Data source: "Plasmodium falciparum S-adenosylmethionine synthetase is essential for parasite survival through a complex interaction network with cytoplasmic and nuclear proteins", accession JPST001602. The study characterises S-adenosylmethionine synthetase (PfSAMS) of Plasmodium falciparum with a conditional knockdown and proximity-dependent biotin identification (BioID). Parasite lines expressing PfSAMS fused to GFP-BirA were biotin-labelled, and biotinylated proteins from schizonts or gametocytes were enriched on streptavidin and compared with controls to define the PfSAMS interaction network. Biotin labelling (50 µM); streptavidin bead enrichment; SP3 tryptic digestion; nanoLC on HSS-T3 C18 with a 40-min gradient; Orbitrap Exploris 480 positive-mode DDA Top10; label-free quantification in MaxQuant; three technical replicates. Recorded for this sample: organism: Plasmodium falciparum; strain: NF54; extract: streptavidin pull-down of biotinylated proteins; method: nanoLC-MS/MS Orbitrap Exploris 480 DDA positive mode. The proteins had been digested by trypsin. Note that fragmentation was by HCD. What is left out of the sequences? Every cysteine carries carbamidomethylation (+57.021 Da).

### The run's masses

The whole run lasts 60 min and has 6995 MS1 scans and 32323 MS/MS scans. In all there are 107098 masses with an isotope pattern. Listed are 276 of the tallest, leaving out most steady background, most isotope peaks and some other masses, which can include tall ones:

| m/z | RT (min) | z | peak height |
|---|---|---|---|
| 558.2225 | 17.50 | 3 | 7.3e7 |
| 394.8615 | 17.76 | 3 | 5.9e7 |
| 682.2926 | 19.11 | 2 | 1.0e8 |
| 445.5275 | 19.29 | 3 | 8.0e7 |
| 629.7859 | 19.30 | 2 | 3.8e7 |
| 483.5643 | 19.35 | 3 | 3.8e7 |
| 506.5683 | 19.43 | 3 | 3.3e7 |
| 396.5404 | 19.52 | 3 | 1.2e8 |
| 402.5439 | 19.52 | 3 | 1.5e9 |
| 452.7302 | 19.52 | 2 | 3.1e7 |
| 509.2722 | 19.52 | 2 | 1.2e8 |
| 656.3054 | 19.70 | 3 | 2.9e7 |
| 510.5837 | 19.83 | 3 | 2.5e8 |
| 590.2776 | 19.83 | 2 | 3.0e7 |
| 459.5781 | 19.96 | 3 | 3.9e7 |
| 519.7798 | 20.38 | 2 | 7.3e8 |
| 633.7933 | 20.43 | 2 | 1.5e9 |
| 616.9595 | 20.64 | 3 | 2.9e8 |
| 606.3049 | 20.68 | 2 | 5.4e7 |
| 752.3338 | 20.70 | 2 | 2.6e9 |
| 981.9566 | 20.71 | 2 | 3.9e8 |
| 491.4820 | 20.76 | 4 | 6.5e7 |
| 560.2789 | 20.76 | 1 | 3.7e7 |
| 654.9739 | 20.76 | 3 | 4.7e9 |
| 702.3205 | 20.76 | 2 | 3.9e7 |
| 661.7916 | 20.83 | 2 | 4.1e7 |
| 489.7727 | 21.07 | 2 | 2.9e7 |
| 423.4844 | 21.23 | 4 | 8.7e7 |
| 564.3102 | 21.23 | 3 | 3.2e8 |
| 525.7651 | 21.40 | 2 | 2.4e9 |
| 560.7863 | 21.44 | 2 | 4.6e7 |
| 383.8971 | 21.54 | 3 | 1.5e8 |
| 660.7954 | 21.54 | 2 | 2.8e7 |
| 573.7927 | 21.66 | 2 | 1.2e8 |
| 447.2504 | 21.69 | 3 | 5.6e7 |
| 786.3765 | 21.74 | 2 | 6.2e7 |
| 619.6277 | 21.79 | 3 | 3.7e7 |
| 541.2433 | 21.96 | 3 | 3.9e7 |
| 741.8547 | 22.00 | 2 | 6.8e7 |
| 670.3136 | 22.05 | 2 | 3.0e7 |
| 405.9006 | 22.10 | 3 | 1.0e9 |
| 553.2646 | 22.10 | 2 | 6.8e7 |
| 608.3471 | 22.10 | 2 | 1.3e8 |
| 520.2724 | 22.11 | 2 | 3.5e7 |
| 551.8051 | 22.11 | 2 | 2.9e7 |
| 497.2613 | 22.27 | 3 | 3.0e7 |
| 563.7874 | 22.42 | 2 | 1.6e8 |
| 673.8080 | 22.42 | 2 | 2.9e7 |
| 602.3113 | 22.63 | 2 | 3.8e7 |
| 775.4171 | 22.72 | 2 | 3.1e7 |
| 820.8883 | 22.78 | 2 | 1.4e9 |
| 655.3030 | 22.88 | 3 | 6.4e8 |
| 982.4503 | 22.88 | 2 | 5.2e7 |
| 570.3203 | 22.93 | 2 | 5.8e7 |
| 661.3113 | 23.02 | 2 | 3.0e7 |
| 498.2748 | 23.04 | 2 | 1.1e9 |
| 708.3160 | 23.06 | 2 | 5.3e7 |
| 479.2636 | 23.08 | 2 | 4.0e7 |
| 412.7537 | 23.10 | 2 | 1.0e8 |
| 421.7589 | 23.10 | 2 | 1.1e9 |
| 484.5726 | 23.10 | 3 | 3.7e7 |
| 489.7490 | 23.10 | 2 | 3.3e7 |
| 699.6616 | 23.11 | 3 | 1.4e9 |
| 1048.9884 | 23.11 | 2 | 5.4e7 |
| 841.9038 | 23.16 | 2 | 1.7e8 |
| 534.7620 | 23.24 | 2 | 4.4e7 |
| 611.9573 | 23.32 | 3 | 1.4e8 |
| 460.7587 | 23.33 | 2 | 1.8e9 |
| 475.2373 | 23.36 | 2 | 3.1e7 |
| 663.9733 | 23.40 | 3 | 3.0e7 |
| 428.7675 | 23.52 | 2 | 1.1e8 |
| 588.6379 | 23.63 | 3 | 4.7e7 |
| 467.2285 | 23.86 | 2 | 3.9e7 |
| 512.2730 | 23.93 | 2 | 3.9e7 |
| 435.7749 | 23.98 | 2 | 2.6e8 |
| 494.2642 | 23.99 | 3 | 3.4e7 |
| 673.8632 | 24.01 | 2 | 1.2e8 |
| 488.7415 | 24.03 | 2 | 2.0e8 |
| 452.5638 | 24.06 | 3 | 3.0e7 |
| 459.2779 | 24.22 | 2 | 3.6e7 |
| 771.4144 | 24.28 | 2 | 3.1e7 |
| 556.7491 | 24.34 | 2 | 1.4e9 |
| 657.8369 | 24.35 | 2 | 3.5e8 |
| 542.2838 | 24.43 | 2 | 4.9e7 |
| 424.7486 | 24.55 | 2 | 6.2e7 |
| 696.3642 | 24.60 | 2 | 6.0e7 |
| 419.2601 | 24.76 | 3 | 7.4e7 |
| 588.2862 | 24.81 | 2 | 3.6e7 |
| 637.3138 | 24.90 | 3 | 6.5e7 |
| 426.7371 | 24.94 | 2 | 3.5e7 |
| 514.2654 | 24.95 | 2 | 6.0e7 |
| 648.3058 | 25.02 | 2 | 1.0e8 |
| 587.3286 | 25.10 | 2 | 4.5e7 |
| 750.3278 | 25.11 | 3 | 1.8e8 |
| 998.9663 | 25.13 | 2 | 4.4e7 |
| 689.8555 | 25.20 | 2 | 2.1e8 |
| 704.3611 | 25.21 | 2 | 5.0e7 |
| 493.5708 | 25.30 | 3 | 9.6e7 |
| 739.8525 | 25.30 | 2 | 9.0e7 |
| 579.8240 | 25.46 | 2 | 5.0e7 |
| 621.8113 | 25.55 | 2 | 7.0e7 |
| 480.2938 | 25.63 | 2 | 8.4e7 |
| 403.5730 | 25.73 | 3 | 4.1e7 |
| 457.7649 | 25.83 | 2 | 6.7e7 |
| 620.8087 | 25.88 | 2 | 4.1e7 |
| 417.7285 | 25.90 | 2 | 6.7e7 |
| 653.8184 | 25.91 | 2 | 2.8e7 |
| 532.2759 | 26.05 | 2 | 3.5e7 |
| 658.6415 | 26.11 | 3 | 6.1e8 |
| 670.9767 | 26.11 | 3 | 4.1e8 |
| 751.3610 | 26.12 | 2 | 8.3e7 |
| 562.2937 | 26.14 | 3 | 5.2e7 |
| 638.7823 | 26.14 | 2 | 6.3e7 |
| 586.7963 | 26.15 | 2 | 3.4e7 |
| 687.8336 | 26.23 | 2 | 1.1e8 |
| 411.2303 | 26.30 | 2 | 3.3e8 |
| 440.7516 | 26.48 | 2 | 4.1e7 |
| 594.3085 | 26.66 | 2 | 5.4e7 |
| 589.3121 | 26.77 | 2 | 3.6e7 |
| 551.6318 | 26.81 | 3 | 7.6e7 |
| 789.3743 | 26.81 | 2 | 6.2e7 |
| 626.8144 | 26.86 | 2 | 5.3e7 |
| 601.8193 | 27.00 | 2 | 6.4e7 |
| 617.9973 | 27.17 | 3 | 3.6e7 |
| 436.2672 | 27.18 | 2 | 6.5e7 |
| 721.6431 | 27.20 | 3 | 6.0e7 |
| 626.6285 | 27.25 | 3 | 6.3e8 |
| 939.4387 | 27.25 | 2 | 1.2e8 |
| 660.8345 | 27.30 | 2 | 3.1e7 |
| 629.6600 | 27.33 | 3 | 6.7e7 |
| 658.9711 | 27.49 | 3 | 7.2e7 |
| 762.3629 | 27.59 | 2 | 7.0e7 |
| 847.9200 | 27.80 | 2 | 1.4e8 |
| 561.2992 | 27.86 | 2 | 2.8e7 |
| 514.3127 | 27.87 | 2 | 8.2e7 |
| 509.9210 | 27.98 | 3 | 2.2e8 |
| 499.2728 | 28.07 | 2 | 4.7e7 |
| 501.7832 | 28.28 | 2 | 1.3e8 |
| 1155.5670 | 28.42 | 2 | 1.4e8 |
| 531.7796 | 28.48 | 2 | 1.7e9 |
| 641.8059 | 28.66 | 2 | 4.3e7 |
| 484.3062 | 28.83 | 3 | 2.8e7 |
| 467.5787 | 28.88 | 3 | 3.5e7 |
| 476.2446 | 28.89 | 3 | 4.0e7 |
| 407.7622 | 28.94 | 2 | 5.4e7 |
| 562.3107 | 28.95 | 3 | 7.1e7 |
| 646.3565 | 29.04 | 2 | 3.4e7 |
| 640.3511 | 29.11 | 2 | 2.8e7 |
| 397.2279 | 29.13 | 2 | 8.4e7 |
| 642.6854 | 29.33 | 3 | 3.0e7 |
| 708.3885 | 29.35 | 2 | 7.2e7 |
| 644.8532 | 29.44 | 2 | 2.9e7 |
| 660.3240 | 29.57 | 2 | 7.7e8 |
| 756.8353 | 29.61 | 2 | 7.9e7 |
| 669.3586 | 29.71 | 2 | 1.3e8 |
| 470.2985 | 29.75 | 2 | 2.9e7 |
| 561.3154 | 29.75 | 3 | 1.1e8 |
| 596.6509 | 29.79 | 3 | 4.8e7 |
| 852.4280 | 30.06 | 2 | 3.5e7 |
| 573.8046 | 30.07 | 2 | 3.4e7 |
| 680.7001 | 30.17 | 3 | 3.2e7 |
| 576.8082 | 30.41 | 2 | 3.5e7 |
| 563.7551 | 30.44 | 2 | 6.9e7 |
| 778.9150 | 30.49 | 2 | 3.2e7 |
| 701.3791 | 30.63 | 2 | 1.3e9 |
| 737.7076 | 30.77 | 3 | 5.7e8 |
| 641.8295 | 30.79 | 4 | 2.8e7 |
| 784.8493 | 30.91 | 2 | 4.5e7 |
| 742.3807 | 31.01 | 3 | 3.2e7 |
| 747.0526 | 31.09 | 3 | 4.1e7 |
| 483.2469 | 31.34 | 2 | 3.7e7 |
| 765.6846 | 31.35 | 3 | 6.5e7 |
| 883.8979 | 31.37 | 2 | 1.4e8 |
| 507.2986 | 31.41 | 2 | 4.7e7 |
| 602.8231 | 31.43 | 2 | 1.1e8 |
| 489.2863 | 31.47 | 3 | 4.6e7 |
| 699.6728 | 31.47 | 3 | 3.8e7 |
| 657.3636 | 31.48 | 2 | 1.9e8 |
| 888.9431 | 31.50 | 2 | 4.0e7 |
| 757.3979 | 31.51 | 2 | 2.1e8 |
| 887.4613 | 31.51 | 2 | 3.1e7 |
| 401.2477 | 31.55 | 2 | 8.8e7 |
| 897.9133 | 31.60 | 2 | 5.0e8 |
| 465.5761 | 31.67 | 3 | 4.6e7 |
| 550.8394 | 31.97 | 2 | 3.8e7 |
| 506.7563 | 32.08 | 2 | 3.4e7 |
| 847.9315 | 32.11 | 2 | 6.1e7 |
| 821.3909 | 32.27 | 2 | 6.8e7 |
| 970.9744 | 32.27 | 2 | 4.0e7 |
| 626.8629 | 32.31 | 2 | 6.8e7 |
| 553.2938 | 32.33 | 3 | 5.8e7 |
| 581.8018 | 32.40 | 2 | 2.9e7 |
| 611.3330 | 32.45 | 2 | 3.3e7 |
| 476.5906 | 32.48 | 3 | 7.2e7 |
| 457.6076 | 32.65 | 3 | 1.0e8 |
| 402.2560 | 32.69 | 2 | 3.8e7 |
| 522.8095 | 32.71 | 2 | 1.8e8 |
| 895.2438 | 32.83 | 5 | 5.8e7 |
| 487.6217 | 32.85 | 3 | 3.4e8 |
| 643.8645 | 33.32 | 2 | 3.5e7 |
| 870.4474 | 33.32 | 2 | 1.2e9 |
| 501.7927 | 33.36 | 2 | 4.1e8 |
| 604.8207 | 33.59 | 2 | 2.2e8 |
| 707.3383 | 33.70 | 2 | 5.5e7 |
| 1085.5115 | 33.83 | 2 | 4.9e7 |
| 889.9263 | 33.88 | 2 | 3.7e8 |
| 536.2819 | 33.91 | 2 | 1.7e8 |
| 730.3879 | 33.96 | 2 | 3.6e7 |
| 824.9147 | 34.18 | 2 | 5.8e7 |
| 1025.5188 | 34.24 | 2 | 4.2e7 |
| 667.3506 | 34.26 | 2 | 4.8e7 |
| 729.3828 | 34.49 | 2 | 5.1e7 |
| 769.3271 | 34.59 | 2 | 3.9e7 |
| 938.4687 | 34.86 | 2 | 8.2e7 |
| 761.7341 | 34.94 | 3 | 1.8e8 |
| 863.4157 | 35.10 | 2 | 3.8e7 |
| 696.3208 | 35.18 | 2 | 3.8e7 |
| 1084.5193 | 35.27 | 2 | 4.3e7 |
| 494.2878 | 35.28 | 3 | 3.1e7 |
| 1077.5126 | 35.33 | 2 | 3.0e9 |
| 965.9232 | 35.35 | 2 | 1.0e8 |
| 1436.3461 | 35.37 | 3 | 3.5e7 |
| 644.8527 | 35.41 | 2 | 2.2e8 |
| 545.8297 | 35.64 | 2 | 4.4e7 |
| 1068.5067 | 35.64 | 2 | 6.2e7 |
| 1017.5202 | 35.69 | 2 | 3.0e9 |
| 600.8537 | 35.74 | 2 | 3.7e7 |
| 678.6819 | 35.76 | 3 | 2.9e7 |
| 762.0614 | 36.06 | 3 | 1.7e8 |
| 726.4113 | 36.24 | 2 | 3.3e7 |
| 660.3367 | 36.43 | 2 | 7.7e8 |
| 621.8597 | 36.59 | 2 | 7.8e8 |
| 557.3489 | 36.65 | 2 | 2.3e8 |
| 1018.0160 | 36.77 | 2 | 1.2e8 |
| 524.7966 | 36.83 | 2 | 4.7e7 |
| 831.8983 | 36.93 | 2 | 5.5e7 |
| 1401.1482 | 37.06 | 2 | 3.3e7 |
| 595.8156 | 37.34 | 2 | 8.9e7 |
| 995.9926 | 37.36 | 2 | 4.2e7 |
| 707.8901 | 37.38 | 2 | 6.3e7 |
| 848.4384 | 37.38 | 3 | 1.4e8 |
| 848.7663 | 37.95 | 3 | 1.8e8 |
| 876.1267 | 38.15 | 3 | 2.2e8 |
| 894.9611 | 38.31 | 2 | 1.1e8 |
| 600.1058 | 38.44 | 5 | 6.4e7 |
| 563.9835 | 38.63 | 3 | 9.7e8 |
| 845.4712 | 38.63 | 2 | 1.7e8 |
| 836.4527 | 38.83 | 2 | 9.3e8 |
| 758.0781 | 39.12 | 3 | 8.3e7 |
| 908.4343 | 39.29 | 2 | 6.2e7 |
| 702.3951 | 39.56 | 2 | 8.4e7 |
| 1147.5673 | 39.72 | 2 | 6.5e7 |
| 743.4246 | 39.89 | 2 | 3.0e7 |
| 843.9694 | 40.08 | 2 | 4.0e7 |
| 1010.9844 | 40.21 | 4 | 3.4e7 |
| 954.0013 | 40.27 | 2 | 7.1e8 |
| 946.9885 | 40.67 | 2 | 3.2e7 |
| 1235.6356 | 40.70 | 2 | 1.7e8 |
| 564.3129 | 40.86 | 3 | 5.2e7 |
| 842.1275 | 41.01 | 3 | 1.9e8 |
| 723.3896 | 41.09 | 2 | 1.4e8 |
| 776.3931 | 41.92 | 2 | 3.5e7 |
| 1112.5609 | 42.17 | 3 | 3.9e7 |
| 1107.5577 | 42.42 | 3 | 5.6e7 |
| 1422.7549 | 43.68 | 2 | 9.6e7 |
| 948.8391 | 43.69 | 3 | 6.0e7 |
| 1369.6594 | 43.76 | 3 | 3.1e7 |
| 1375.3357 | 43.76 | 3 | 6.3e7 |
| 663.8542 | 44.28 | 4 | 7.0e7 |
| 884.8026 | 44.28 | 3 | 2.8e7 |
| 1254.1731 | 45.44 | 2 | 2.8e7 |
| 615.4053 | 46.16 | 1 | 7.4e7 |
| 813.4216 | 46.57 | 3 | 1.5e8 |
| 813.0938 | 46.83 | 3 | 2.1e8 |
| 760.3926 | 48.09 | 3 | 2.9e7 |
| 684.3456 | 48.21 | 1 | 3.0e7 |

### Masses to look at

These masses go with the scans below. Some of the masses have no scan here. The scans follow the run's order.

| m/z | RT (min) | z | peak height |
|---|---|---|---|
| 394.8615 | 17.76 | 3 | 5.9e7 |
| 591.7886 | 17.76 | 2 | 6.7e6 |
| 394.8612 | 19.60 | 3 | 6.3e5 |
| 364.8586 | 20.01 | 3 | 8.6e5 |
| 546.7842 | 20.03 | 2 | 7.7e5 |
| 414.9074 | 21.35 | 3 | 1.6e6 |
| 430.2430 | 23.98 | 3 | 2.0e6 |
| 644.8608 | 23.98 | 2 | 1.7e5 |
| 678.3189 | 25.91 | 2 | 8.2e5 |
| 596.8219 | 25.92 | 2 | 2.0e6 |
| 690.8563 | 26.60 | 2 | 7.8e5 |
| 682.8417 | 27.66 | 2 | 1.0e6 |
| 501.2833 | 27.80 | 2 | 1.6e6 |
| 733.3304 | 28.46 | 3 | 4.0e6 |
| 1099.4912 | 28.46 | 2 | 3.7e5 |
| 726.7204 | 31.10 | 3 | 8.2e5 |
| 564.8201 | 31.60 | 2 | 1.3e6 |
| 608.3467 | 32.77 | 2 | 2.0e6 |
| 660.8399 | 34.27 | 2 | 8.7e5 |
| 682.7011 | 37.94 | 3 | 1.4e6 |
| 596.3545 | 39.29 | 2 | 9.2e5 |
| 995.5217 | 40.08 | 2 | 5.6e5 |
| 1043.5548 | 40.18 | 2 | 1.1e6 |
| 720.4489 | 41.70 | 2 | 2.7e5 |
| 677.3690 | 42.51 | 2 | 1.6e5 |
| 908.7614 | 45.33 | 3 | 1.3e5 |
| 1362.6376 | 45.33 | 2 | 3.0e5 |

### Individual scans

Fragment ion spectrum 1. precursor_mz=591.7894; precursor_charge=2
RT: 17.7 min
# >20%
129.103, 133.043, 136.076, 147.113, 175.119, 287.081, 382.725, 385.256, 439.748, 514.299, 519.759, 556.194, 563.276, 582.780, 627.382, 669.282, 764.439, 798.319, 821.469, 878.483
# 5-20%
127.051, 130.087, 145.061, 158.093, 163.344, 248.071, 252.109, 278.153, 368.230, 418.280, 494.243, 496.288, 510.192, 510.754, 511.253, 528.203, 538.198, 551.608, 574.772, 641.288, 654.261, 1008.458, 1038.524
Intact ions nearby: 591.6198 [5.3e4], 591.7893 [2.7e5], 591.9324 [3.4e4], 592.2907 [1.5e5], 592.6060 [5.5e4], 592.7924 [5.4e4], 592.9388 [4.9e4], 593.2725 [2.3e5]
Peptide matches: {"GSCGGHLEPLR": 0.99}
Interpreted peaks:
ion	m/z
b2-H2O	127.051
imm C(cam)	133.043
b2	145.061
y1-NH3	158.093
y1	175.119
int SC	248.071
int GGH	252.109
b3-H2O	287.081
y3-NH3	368.230
y6++	382.725
y3	385.256
y8++	439.748
y4-H2O	496.288
y9-H2O++	510.754
y9-NH3++	511.253
y4	514.299
y9++	519.759
a6	528.203
b6	556.194
y10++	563.276
p-H2O++	582.780
y5	627.382
a7	641.288
b7	669.282
y6	764.439
b8	798.319
y7	821.469
y8	878.483
b10	1008.458
y9	1038.524

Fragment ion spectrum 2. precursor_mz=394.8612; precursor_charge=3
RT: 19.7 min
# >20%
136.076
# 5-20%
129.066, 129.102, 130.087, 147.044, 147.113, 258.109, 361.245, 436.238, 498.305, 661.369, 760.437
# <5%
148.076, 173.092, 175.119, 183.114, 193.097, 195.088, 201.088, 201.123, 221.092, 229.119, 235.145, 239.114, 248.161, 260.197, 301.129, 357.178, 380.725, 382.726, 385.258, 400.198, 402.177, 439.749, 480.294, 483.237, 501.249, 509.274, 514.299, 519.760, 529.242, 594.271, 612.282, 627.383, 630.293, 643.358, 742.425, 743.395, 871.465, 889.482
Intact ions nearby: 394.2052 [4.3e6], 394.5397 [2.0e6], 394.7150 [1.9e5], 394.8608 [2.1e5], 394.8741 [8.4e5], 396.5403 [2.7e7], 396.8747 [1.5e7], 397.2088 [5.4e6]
The same neutral mass as scan 1, at another charge, but 2 min later. The peaks in common include scan 1's y1, y3, y4, y5, y6++, y8++ and y9++.
Peptide matches: {"GSCGGHLEPLR": 0.90}
Interpreted peaks:
ion	m/z
y1	175.119
y6++	382.726
y3	385.258
y8++	439.749
y4	514.299
y9++	519.760
y5	627.383
Probable second peptide in the scan: YGAEVYHTLK, 3+, precursor 394.21. Ions: y1 147.113, b2 221.092, y2 260.197, y3 361.245, y4 498.305, y5 661.369, y6 760.437, y7 889.482

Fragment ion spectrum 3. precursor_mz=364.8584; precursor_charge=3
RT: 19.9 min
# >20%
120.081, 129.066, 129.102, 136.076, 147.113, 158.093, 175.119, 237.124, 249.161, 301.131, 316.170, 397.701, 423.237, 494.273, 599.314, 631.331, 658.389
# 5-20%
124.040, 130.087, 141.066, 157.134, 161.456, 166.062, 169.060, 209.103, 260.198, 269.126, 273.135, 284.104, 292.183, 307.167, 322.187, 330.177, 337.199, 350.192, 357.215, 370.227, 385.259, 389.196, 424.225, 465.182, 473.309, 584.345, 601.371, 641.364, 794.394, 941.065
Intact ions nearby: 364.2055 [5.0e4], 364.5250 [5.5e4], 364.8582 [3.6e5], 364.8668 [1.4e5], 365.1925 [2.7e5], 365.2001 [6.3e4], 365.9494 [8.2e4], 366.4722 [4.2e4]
Peptide matches: {"NAIYHATFR": 0.99}
Interpreted peaks:
ion	m/z
imm F	120.081
imm Y	136.076
a2	158.093
b2-NH3	169.060
y1	175.119
int HA	209.103
int YH-CO	273.135
int YH	301.131
y5-H2O++	307.167
y5++	316.170
y2	322.187
y6++	397.701
y3	423.237
y4	494.273
y5	631.331
y6	794.394

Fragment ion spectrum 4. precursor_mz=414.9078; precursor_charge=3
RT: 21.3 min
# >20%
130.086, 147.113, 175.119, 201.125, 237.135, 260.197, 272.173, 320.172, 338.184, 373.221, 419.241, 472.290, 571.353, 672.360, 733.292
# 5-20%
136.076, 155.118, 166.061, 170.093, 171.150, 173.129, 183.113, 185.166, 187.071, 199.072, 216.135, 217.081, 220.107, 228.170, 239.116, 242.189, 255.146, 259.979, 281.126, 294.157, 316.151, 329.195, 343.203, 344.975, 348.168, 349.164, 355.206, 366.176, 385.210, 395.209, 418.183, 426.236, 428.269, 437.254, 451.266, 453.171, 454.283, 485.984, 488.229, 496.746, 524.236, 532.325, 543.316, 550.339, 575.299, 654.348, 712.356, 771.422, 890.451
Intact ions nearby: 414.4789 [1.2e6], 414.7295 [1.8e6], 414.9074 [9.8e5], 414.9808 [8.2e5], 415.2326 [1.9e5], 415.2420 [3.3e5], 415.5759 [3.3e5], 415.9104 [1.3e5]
Peptide matches: {"VKDISEVVTPR": 0.99}
Interpreted peaks:
ion	m/z
y1	175.119
b2	228.170
y2-NH3	255.146
y2	272.173
int DIS	316.151
b3	343.203
y3-H2O	355.206
y3	373.221
y7-H2O++	385.210
y4-H2O	454.283
y4	472.290
b5	543.316
y5	571.353
b6-H2O	654.348
b6	672.360
b7	771.422

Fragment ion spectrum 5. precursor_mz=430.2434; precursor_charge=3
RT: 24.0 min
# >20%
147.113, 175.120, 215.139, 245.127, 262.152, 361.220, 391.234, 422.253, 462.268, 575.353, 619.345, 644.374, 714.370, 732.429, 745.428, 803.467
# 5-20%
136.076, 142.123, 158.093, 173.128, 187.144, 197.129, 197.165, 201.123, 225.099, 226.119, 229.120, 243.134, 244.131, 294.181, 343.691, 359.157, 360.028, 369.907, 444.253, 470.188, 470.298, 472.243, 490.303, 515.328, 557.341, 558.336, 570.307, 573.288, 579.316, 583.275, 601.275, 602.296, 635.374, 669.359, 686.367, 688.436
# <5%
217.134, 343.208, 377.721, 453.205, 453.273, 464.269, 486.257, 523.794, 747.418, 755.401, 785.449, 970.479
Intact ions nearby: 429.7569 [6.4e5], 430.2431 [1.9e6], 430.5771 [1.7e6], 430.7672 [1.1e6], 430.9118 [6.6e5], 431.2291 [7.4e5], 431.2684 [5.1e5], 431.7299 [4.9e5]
Peptide matches: {"LEDKDLLTVSR": 0.99}
Interpreted peaks:
ion	m/z
y1-NH3	158.093
int TV-CO	173.128
y1	175.120
int TV	201.123
a2	215.139
int DL	229.120
b2	243.134
int DK	244.131
y2-NH3	245.127
y2	262.152
y3-H2O	343.208
int DKD	359.157
y3	361.220
y4-H2O	444.253
y4	462.268
int DKDL	472.243
b4	486.257
y9++	523.794
y5-H2O	557.341
y5	575.353
y10-H2O++	579.316
b5-H2O	583.275
y6	688.436
b6	714.370
y7-H2O	785.449
y7	803.467
Probable second peptide in the scan: KIEVPFK, 2+, precursor 430.77. Ions: y1 147.113, y2 294.181, y3 391.234, b4 470.298, y4 490.303, y5 619.345, y6 732.429

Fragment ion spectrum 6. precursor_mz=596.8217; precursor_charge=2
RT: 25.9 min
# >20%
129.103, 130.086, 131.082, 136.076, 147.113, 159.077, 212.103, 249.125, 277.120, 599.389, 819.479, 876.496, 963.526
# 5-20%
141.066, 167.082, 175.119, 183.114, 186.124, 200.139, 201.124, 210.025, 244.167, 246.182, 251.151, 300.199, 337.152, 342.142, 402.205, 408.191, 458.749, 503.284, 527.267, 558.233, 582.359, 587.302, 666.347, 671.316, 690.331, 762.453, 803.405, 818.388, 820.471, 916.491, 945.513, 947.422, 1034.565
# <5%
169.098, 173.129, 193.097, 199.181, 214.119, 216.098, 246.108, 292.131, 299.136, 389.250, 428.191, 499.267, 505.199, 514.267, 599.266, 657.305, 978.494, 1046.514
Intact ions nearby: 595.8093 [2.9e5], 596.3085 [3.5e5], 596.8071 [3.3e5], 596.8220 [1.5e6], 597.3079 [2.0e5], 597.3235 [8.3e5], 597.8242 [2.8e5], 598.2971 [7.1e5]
Peptide matches: {"ASASGGYPLTLR": 0.99}
Interpreted peaks:
ion	m/z
a2	131.082
imm Y	136.076
b2-H2O	141.066
b2	159.077
y1	175.119
b3-H2O	212.103
int ASG	216.098
int SAS	246.108
b4-H2O	299.136
y3	389.250
y5-NH3	582.359
y5	599.389
y6	762.453
y7	819.479
y8	876.496
y9-H2O	945.513
y9	963.526
y10	1034.565

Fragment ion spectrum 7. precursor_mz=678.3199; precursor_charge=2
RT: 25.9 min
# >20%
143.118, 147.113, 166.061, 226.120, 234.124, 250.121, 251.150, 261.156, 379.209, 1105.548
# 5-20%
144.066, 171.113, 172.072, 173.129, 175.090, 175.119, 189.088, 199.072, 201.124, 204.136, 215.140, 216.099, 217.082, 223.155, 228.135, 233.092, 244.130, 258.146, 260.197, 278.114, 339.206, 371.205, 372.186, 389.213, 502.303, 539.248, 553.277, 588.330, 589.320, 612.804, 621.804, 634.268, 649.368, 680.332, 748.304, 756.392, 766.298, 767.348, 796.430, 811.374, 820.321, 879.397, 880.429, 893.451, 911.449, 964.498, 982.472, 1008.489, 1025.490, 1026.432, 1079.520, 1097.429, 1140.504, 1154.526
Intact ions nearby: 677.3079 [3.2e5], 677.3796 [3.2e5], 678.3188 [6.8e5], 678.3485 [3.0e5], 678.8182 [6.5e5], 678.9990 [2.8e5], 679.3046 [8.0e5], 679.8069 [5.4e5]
Peptide matches: {"DTNNDFFIQNK": 0.99}
Interpreted peaks:
ion	m/z
y1	147.113
a2	189.088
b2-H2O	199.072
b2	217.082
y2-NH3	244.130
y2	261.156
y3-H2O	371.205
y3-NH3	372.186
y3	389.213
y4	502.303
y5	649.368
y6	796.430
y7-H2O	893.451
y7	911.449
y8-NH3	1008.489
y8	1025.490
Probable second peptide in the scan: IHPQIICDGFR, 2+, precursor 678.35. Ions: y1 175.119, b2 251.150, y3 379.209, y6 767.348, y7 880.429, y9 1105.548

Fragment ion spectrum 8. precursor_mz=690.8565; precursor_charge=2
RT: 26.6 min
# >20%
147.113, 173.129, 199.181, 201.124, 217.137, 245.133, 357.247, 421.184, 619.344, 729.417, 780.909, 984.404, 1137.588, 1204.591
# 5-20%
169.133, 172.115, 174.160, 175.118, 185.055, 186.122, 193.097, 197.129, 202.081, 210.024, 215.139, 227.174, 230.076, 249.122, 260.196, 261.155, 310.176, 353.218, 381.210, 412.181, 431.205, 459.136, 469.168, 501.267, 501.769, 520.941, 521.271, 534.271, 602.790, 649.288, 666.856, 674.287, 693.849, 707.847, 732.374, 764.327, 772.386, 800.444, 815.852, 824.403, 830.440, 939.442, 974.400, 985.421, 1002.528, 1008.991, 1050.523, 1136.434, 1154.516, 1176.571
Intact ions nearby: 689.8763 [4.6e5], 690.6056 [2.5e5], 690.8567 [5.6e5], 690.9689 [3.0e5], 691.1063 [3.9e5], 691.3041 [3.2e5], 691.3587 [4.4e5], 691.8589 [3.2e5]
Peptide matches: {"LLSQDFESSINK": 0.90}
Interpreted peaks:
ion	m/z
y1	147.113
a2	199.181
b2	227.174
y2	261.155
y7	824.403
y8	939.442
y10	1154.516
Probable second peptide in the scan: DDEEKLDEIGYDDIGGCK, 3+, precursor 690.97. Ions: y4 421.184, y5 534.271, y7 764.327, y9 984.404

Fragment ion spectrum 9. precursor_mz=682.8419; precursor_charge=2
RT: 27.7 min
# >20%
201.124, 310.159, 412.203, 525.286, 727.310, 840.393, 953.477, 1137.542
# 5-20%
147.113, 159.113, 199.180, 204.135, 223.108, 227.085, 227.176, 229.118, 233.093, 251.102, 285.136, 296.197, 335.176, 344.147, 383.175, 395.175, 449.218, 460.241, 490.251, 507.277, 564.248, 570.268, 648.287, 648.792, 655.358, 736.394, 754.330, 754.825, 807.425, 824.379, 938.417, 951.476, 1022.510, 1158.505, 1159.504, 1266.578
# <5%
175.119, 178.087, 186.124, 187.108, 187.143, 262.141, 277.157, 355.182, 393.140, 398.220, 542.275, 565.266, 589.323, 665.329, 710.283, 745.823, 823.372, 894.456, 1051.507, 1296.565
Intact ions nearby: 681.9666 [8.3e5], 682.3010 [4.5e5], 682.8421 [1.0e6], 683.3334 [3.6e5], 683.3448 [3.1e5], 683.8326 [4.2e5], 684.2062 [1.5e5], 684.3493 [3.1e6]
Peptide matches: {"GK(bio)IIYDNMGK": 0.90}
Interpreted peaks:
ion	m/z
y1	147.113
y2-H2O	186.124
y2-NH3	187.108
y2	204.135
y3	335.176
int YDN	393.140
b2-NH3	395.175
b2	412.203
y4	449.218
b3-H2O	507.277
b3	525.286
y5	564.248
y6-NH3	710.283
y6	727.310
y7-NH3	823.372
y7	840.393
y8	953.477

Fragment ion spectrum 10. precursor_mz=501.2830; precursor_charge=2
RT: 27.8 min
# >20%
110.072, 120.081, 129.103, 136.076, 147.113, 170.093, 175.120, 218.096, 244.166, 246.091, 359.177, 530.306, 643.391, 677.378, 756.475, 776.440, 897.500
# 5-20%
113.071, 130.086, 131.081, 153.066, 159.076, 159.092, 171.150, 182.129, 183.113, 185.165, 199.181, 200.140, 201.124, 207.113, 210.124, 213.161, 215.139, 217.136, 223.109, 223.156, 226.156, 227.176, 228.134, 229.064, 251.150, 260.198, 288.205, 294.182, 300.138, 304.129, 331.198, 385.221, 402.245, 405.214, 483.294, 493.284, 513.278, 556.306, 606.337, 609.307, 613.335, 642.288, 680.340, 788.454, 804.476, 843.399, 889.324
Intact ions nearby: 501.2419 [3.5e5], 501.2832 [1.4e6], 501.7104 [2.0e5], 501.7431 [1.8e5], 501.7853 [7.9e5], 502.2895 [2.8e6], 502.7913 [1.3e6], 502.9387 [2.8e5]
Peptide matches: {"NMLIQNLR": 0.99}
Interpreted peaks:
ion	m/z
y1	175.120
a2	218.096
b2-NH3	229.064
b2	246.091
y2	288.205
b3	359.177
y3-NH3	385.221
y3	402.245
y4-NH3	513.278
y4	530.306
y5	643.391
y6	756.475

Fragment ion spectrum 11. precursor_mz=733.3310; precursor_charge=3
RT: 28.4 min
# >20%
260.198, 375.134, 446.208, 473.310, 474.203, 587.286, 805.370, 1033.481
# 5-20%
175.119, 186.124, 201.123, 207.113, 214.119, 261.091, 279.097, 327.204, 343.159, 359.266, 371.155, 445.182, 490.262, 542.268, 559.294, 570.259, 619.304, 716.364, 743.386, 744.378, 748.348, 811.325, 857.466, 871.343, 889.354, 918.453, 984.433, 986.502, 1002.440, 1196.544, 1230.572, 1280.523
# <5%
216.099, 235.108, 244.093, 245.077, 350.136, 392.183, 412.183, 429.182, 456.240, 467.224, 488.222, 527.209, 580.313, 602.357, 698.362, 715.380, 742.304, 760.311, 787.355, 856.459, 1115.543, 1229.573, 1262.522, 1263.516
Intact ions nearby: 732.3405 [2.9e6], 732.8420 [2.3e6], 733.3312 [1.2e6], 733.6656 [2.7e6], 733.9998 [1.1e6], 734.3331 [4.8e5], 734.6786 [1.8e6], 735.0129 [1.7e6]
Peptide matches: {"EGKDDSQELYDIGEESLDR": 0.99}
Interpreted peaks:
ion	m/z
y1	175.119
int LYD	392.183
b4-H2O	412.183
b8++	445.182
y4	490.262
b5-H2O	527.209
y5	619.304
b7-H2O	742.304
y6	748.348
b7	760.311
y7-H2O	787.355
y7	805.370
b8-H2O	871.343
b8	889.354
y8	918.453
b9-H2O	984.433
b9	1002.440
y9	1033.481
y10	1196.544
b11-H2O	1262.522
b11-H2O isotope	1263.516
b11	1280.523
Probable second peptide in the scan: AYDEELYIYER, 2+, precursor 732.34. Ions: b2 235.108, b3 350.136, y3 467.224, y4 580.313, y6 856.459, y9 1229.573

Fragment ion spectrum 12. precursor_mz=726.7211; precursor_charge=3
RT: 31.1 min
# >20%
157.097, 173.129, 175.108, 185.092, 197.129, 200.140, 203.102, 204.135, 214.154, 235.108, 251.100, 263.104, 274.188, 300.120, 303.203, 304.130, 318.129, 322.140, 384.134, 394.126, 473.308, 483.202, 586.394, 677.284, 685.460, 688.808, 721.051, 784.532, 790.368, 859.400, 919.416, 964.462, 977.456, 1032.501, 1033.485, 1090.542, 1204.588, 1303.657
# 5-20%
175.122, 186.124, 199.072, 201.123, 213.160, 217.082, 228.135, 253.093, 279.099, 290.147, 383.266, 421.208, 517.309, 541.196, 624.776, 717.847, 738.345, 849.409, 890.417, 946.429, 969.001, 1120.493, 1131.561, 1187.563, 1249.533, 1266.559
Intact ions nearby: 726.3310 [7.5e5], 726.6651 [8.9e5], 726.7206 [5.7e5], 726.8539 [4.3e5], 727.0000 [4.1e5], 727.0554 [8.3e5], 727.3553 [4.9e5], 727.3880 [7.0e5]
Peptide matches: {"QLADRYESSSEQVVIGIVGK": 0.90}
Interpreted peaks:
ion	m/z
y2-H2O	186.124
y2	204.135
a2	214.154
y3	303.203
int VIGI	383.266
y5	473.308
y6	586.394
b11-H2O++	624.776
y7	685.460
b12-H2O++	688.808
p-NH3+++	721.051
b13-H2O++	738.345
y8	784.532
b7-NH3	859.400
b8-NH3	946.429
y18++	969.001
b10-NH3	1120.493
b11-NH3	1249.533
b11	1266.559
Probable second peptide in the scan: TTDYDFMVNISEEDKDVR, 3+, precursor 726.33. Ions: b2 203.102, y2 274.188, b3 318.129, y4 517.309, y7 890.417, y8 977.456, y9 1090.542, y10 1204.588, y11 1303.657

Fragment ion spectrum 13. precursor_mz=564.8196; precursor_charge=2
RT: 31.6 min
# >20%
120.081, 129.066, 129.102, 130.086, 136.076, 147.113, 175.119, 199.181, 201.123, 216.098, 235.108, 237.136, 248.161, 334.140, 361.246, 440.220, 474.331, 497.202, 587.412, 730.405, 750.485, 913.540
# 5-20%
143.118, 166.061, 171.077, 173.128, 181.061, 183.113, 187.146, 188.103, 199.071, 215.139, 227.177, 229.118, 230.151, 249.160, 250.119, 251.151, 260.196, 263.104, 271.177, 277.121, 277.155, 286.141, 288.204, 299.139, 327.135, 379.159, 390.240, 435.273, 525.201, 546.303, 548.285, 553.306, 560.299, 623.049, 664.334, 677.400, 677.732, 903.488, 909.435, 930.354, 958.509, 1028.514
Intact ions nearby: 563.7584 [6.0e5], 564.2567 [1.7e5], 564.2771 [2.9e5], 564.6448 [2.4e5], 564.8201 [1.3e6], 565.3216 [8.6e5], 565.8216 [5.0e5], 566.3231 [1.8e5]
Peptide matches: {"TNYYLILTK": 0.99}
Interpreted peaks:
ion	m/z
y1-H2O	129.102
y1-NH3	130.086
imm Y	136.076
y1	147.113
a2	188.103
b2-NH3	199.071
b2	216.098
y2-H2O	230.151
y2	248.161
y3	361.246
b3	379.159
int YLI	390.240
int YYL	440.220
y4	474.331
b4-NH3	525.201
int YYLI	553.306
y5	587.412
y6	750.485
y7	913.540

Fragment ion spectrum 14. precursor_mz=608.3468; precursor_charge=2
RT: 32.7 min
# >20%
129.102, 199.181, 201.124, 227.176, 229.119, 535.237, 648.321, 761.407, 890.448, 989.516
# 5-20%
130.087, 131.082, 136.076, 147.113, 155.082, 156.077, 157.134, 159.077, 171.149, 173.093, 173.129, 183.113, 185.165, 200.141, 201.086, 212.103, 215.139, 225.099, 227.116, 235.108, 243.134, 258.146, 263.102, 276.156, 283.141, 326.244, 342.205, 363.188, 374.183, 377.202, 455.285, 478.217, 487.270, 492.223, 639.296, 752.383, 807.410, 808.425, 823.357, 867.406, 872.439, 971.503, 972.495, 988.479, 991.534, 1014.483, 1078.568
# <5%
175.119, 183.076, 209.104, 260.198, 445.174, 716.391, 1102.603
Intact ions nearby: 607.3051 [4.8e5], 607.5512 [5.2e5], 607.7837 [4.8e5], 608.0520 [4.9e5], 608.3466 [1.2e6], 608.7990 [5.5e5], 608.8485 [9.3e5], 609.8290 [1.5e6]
Peptide matches: {"LIVELIGDSEK": 0.99}
Interpreted peaks:
ion	m/z
y1-H2O	129.102
y1-NH3	130.087
y1	147.113
a2	199.181
int VE-CO	201.124
int EL-CO	215.139
b2	227.176
int VE	229.119
int EL	243.134
y2-H2O	258.146
y2	276.156
b3	326.244
int IVE	342.205
y3	363.188
b4	455.285
y4	478.217
y5	535.237
y6	648.321
y7	761.407
y8-H2O	872.439
y8	890.448
y9-H2O	971.503
y9-NH3	972.495
y9	989.516
y10	1102.603

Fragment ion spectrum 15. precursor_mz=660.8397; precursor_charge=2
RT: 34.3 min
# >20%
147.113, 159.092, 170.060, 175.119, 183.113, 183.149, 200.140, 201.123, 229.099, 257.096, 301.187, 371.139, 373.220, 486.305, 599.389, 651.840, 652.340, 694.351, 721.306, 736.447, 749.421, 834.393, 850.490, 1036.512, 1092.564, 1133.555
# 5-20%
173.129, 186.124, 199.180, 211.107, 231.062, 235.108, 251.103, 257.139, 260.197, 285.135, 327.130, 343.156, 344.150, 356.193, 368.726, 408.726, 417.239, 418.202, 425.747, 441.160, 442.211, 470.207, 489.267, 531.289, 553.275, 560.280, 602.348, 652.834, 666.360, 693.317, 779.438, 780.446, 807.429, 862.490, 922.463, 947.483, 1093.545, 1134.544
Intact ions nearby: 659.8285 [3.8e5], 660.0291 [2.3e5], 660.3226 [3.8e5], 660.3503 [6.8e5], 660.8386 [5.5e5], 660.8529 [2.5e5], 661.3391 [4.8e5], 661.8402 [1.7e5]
Peptide matches: {"EVDDIFINDLK": 0.99}
Interpreted peaks:
ion	m/z
y1	147.113
a2	201.123
b2-H2O	211.107
y2	260.197
b3	344.150
b4-H2O	441.160
y4	489.267
y5	602.348
p-H2O++	651.840
p-H2O++ isotope	652.340
y6	749.421
y7	862.490
y9	1092.564

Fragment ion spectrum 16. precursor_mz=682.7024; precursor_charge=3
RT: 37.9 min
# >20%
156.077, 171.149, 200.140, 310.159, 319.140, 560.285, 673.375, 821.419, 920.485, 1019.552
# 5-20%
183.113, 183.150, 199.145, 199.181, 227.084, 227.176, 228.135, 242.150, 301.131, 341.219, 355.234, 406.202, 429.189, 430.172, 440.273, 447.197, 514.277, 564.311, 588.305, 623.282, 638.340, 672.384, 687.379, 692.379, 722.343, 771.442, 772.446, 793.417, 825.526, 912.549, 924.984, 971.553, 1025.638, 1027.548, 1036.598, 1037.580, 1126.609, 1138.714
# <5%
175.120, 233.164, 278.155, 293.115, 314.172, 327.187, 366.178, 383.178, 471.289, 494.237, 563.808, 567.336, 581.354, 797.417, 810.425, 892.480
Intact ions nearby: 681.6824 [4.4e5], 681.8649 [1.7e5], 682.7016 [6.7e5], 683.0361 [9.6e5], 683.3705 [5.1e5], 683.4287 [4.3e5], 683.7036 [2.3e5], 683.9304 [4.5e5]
Peptide matches: unknown

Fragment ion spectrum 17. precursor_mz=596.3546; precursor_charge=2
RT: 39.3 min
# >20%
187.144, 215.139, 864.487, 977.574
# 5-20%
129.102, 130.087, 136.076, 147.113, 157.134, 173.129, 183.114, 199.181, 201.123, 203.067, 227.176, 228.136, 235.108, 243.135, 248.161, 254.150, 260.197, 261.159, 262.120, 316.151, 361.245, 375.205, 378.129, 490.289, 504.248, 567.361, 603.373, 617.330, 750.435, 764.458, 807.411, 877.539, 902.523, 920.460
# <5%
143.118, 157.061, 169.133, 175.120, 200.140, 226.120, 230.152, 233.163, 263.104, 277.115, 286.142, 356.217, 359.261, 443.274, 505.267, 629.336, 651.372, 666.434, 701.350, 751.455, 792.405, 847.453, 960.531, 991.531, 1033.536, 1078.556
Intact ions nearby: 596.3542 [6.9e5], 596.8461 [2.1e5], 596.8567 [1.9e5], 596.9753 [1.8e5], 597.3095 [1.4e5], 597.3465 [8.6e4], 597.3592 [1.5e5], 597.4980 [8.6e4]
Peptide matches: {"TLLNFIEITK": 0.99}
Interpreted peaks:
ion	m/z
y1-H2O	129.102
y1-NH3	130.087
y1	147.113
a2	187.144
int LL-CO	199.181
int LN-CO	200.140
b2	215.139
int LL	227.176
int LN	228.136
y2-H2O	230.152
int FI-CO	233.163
int IE	243.135
y2	248.161
int FI	261.159
int NF	262.120
int IEI	356.217
y3	361.245
int LNF	375.205
y4	490.289
int NFIE	504.248
y5	603.373
y6	750.435
y7-NH3	847.453
y7	864.487
y8	977.574

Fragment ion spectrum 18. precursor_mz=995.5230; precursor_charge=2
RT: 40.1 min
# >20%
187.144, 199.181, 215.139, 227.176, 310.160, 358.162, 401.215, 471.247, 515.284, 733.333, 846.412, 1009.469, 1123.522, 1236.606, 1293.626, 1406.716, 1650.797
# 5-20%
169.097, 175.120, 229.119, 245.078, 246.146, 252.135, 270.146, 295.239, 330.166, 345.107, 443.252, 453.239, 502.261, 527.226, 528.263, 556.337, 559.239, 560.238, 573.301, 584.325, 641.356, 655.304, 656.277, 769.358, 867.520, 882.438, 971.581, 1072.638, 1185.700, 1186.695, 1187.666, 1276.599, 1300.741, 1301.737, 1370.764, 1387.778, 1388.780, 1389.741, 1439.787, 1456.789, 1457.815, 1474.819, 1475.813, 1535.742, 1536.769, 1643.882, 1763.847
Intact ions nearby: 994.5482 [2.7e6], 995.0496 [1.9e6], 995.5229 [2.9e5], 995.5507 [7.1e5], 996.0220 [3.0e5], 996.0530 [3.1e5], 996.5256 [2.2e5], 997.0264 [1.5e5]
Peptide matches: {"ILIDELGLNYICATPER": 0.99}
Interpreted peaks:
ion	m/z
y1	175.120
a2	199.181
b2	227.176
int ID	229.119
int DE	245.078
int ATP-H2O	252.135
int ATP	270.146
int IDE	358.162
y3	401.215
int LIDE	471.247
y4	502.261
a5	556.337
y5	573.301
b5	584.325
y6	733.333
y7	846.412
b8	867.520
y15++	882.438
y8	1009.469
y9	1123.522
y10	1236.606
y11-NH3	1276.599
y11	1293.626
y12	1406.716
y13	1535.742
y14	1650.797
y15	1763.847

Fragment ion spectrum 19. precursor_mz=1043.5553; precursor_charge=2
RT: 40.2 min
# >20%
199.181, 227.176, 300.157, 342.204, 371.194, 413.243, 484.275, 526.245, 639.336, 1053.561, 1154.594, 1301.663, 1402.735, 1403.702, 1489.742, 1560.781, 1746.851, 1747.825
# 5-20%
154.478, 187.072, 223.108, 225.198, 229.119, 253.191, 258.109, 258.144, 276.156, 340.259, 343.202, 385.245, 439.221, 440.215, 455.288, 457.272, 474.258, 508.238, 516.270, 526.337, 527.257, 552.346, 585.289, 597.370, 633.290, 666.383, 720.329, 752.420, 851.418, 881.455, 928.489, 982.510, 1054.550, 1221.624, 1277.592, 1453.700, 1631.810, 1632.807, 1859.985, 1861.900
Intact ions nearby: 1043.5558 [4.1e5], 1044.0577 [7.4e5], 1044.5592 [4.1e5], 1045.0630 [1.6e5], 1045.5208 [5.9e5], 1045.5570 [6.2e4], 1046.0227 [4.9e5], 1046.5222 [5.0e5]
Peptide matches: {"ILIDAASTFTATEIISYEK": 0.99}
Interpreted peaks:
ion	m/z
int DA	187.072
a2	199.181
b2	227.176
int ID	229.119
int DAA	258.109
y2-H2O	258.144
y2	276.156
int IDA	300.157
b3	340.259
int LID	342.204
int IDAA	371.194
int LIDA	413.243
y3	439.221
b4	455.288
y4-H2O	508.238
y4	526.245
b6	597.370
y5	639.336
b7-H2O	666.383
y6	752.420
y7	881.455
y8	982.510
y9	1053.561
y10	1154.594
y11	1301.663
y13	1489.742
y14	1560.781
y15	1631.810
y15 isotope	1632.807
y16	1746.851

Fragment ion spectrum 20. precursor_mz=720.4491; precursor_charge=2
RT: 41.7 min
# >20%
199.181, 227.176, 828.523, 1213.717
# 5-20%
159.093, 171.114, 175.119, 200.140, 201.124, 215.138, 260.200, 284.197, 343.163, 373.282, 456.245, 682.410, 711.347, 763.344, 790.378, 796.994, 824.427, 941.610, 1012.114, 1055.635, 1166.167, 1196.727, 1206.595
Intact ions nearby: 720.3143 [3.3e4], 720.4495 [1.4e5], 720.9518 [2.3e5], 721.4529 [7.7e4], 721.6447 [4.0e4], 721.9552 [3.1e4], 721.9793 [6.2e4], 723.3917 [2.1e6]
Peptide matches: {"ILGTNINDLLLIK": 0.99}
Interpreted peaks:
ion	m/z
int LG	171.114
a2	199.181
b2	227.176
y2	260.200
b3	284.197
int IND	343.163
y3	373.282
int INDL	456.245
b8-NH3	824.427
y7	828.523
y8	941.610
y11	1213.717

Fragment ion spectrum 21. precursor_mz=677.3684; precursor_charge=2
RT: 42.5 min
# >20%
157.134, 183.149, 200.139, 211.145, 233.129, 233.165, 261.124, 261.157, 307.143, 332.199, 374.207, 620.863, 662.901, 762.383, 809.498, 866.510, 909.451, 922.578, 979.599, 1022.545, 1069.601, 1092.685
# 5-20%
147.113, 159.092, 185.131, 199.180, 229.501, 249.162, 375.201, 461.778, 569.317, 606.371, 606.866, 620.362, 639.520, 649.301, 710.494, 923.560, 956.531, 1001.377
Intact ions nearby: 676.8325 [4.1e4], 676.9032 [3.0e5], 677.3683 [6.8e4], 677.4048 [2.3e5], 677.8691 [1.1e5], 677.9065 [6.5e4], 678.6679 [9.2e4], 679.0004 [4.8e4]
Peptide matches: {"LAFLFLNDICK": 0.99}
Interpreted peaks:
ion	m/z
y1	147.113
a2	157.134
b2	185.131
y2	307.143
b3	332.199
int FLN	375.201
y5	649.301
y6	762.383
y7	909.451
y8	1022.545

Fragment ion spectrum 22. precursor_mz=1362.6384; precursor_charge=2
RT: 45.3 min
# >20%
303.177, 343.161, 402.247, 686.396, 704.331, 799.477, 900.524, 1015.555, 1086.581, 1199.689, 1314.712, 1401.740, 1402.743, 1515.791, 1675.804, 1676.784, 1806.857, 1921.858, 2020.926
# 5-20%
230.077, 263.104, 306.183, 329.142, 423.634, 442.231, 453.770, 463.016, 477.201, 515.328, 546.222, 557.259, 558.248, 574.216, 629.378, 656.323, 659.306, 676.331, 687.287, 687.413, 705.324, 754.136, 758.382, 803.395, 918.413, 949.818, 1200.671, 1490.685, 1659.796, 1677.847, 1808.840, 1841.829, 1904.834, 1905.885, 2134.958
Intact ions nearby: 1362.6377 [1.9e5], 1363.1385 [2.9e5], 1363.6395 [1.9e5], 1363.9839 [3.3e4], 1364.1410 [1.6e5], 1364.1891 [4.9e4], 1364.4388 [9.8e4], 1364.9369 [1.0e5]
Peptide matches: {"FDVDNLVDMCNSDLADTIGNLVQR": 0.99}
Interpreted peaks:
ion	m/z
int DN	230.077
b2	263.104
y2	303.177
int DNL	343.161
y3	402.247
int VDNL	442.231
b4	477.201
y4	515.328
b5-NH3	574.216
y5	629.378
a6	676.331
y6	686.396
b6-NH3	687.287
b6	704.331
y14++	758.382
y7	799.477
b7	803.395
y8	900.524
b8	918.413
y9	1015.555
y10	1086.581
y11	1199.689
y12	1314.712
y13	1401.740
y13 isotope	1402.743
y14	1515.791
y15	1675.804
y16	1806.857
y17-NH3	1904.834
y17	1921.858
y18	2020.926

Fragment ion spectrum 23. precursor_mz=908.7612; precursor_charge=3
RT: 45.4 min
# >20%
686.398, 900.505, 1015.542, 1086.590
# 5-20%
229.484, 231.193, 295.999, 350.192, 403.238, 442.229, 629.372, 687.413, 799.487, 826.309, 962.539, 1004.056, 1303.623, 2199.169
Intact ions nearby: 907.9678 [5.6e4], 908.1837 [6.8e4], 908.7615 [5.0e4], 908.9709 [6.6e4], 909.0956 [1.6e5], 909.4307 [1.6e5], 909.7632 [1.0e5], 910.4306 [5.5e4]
Same neutral mass as scan 22, at another charge and at about the same time. Recurring here: that scan's y5, y6, y7, y9 and y10.
Peptide matches: {"FDVDNLVDMCNSDLADTIGNLVQR": 0.60}
Interpreted peaks:
ion	m/z
int VDNL	442.229
y5	629.372
y6	686.398
y7	799.487
y9	1015.542
y10	1086.590

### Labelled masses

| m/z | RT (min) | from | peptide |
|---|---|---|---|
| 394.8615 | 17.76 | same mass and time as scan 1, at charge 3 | GSCGGHLEPLR |
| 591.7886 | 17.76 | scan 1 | GSCGGHLEPLR |
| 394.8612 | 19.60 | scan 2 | GSCGGHLEPLR |
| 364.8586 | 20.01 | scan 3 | NAIYHATFR |
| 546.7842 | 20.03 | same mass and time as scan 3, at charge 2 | NAIYHATFR |
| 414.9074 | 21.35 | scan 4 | VKDISEVVTPR |
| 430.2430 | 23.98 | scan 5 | LEDKDLLTVSR |
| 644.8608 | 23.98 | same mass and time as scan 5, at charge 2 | LEDKDLLTVSR |
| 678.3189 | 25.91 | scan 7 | DTNNDFFIQNK |
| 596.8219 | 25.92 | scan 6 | ASASGGYPLTLR |
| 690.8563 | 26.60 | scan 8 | LLSQDFESSINK |
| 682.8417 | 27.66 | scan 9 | GK(bio)IIYDNMGK |
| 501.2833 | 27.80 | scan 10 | NMLIQNLR |
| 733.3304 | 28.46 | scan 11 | EGKDDSQELYDIGEESLDR |
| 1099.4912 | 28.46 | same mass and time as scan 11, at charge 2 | EGKDDSQELYDIGEESLDR |
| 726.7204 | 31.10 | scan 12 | QLADRYESSSEQVVIGIVGK |
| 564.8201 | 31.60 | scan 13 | TNYYLILTK |
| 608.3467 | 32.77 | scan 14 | LIVELIGDSEK |
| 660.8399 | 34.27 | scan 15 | EVDDIFINDLK |
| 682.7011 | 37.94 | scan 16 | unknown |
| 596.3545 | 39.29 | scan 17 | TLLNFIEITK |
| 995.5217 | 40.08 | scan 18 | ILIDELGLNYICATPER |
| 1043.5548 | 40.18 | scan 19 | ILIDAASTFTATEIISYEK |
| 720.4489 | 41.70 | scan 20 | ILGTNINDLLLIK |
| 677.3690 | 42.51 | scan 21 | LAFLFLNDICK |
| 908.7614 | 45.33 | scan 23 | FDVDNLVDMCNSDLADTIGNLVQR (uncertain) |
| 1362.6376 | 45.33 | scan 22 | FDVDNLVDMCNSDLADTIGNLVQR |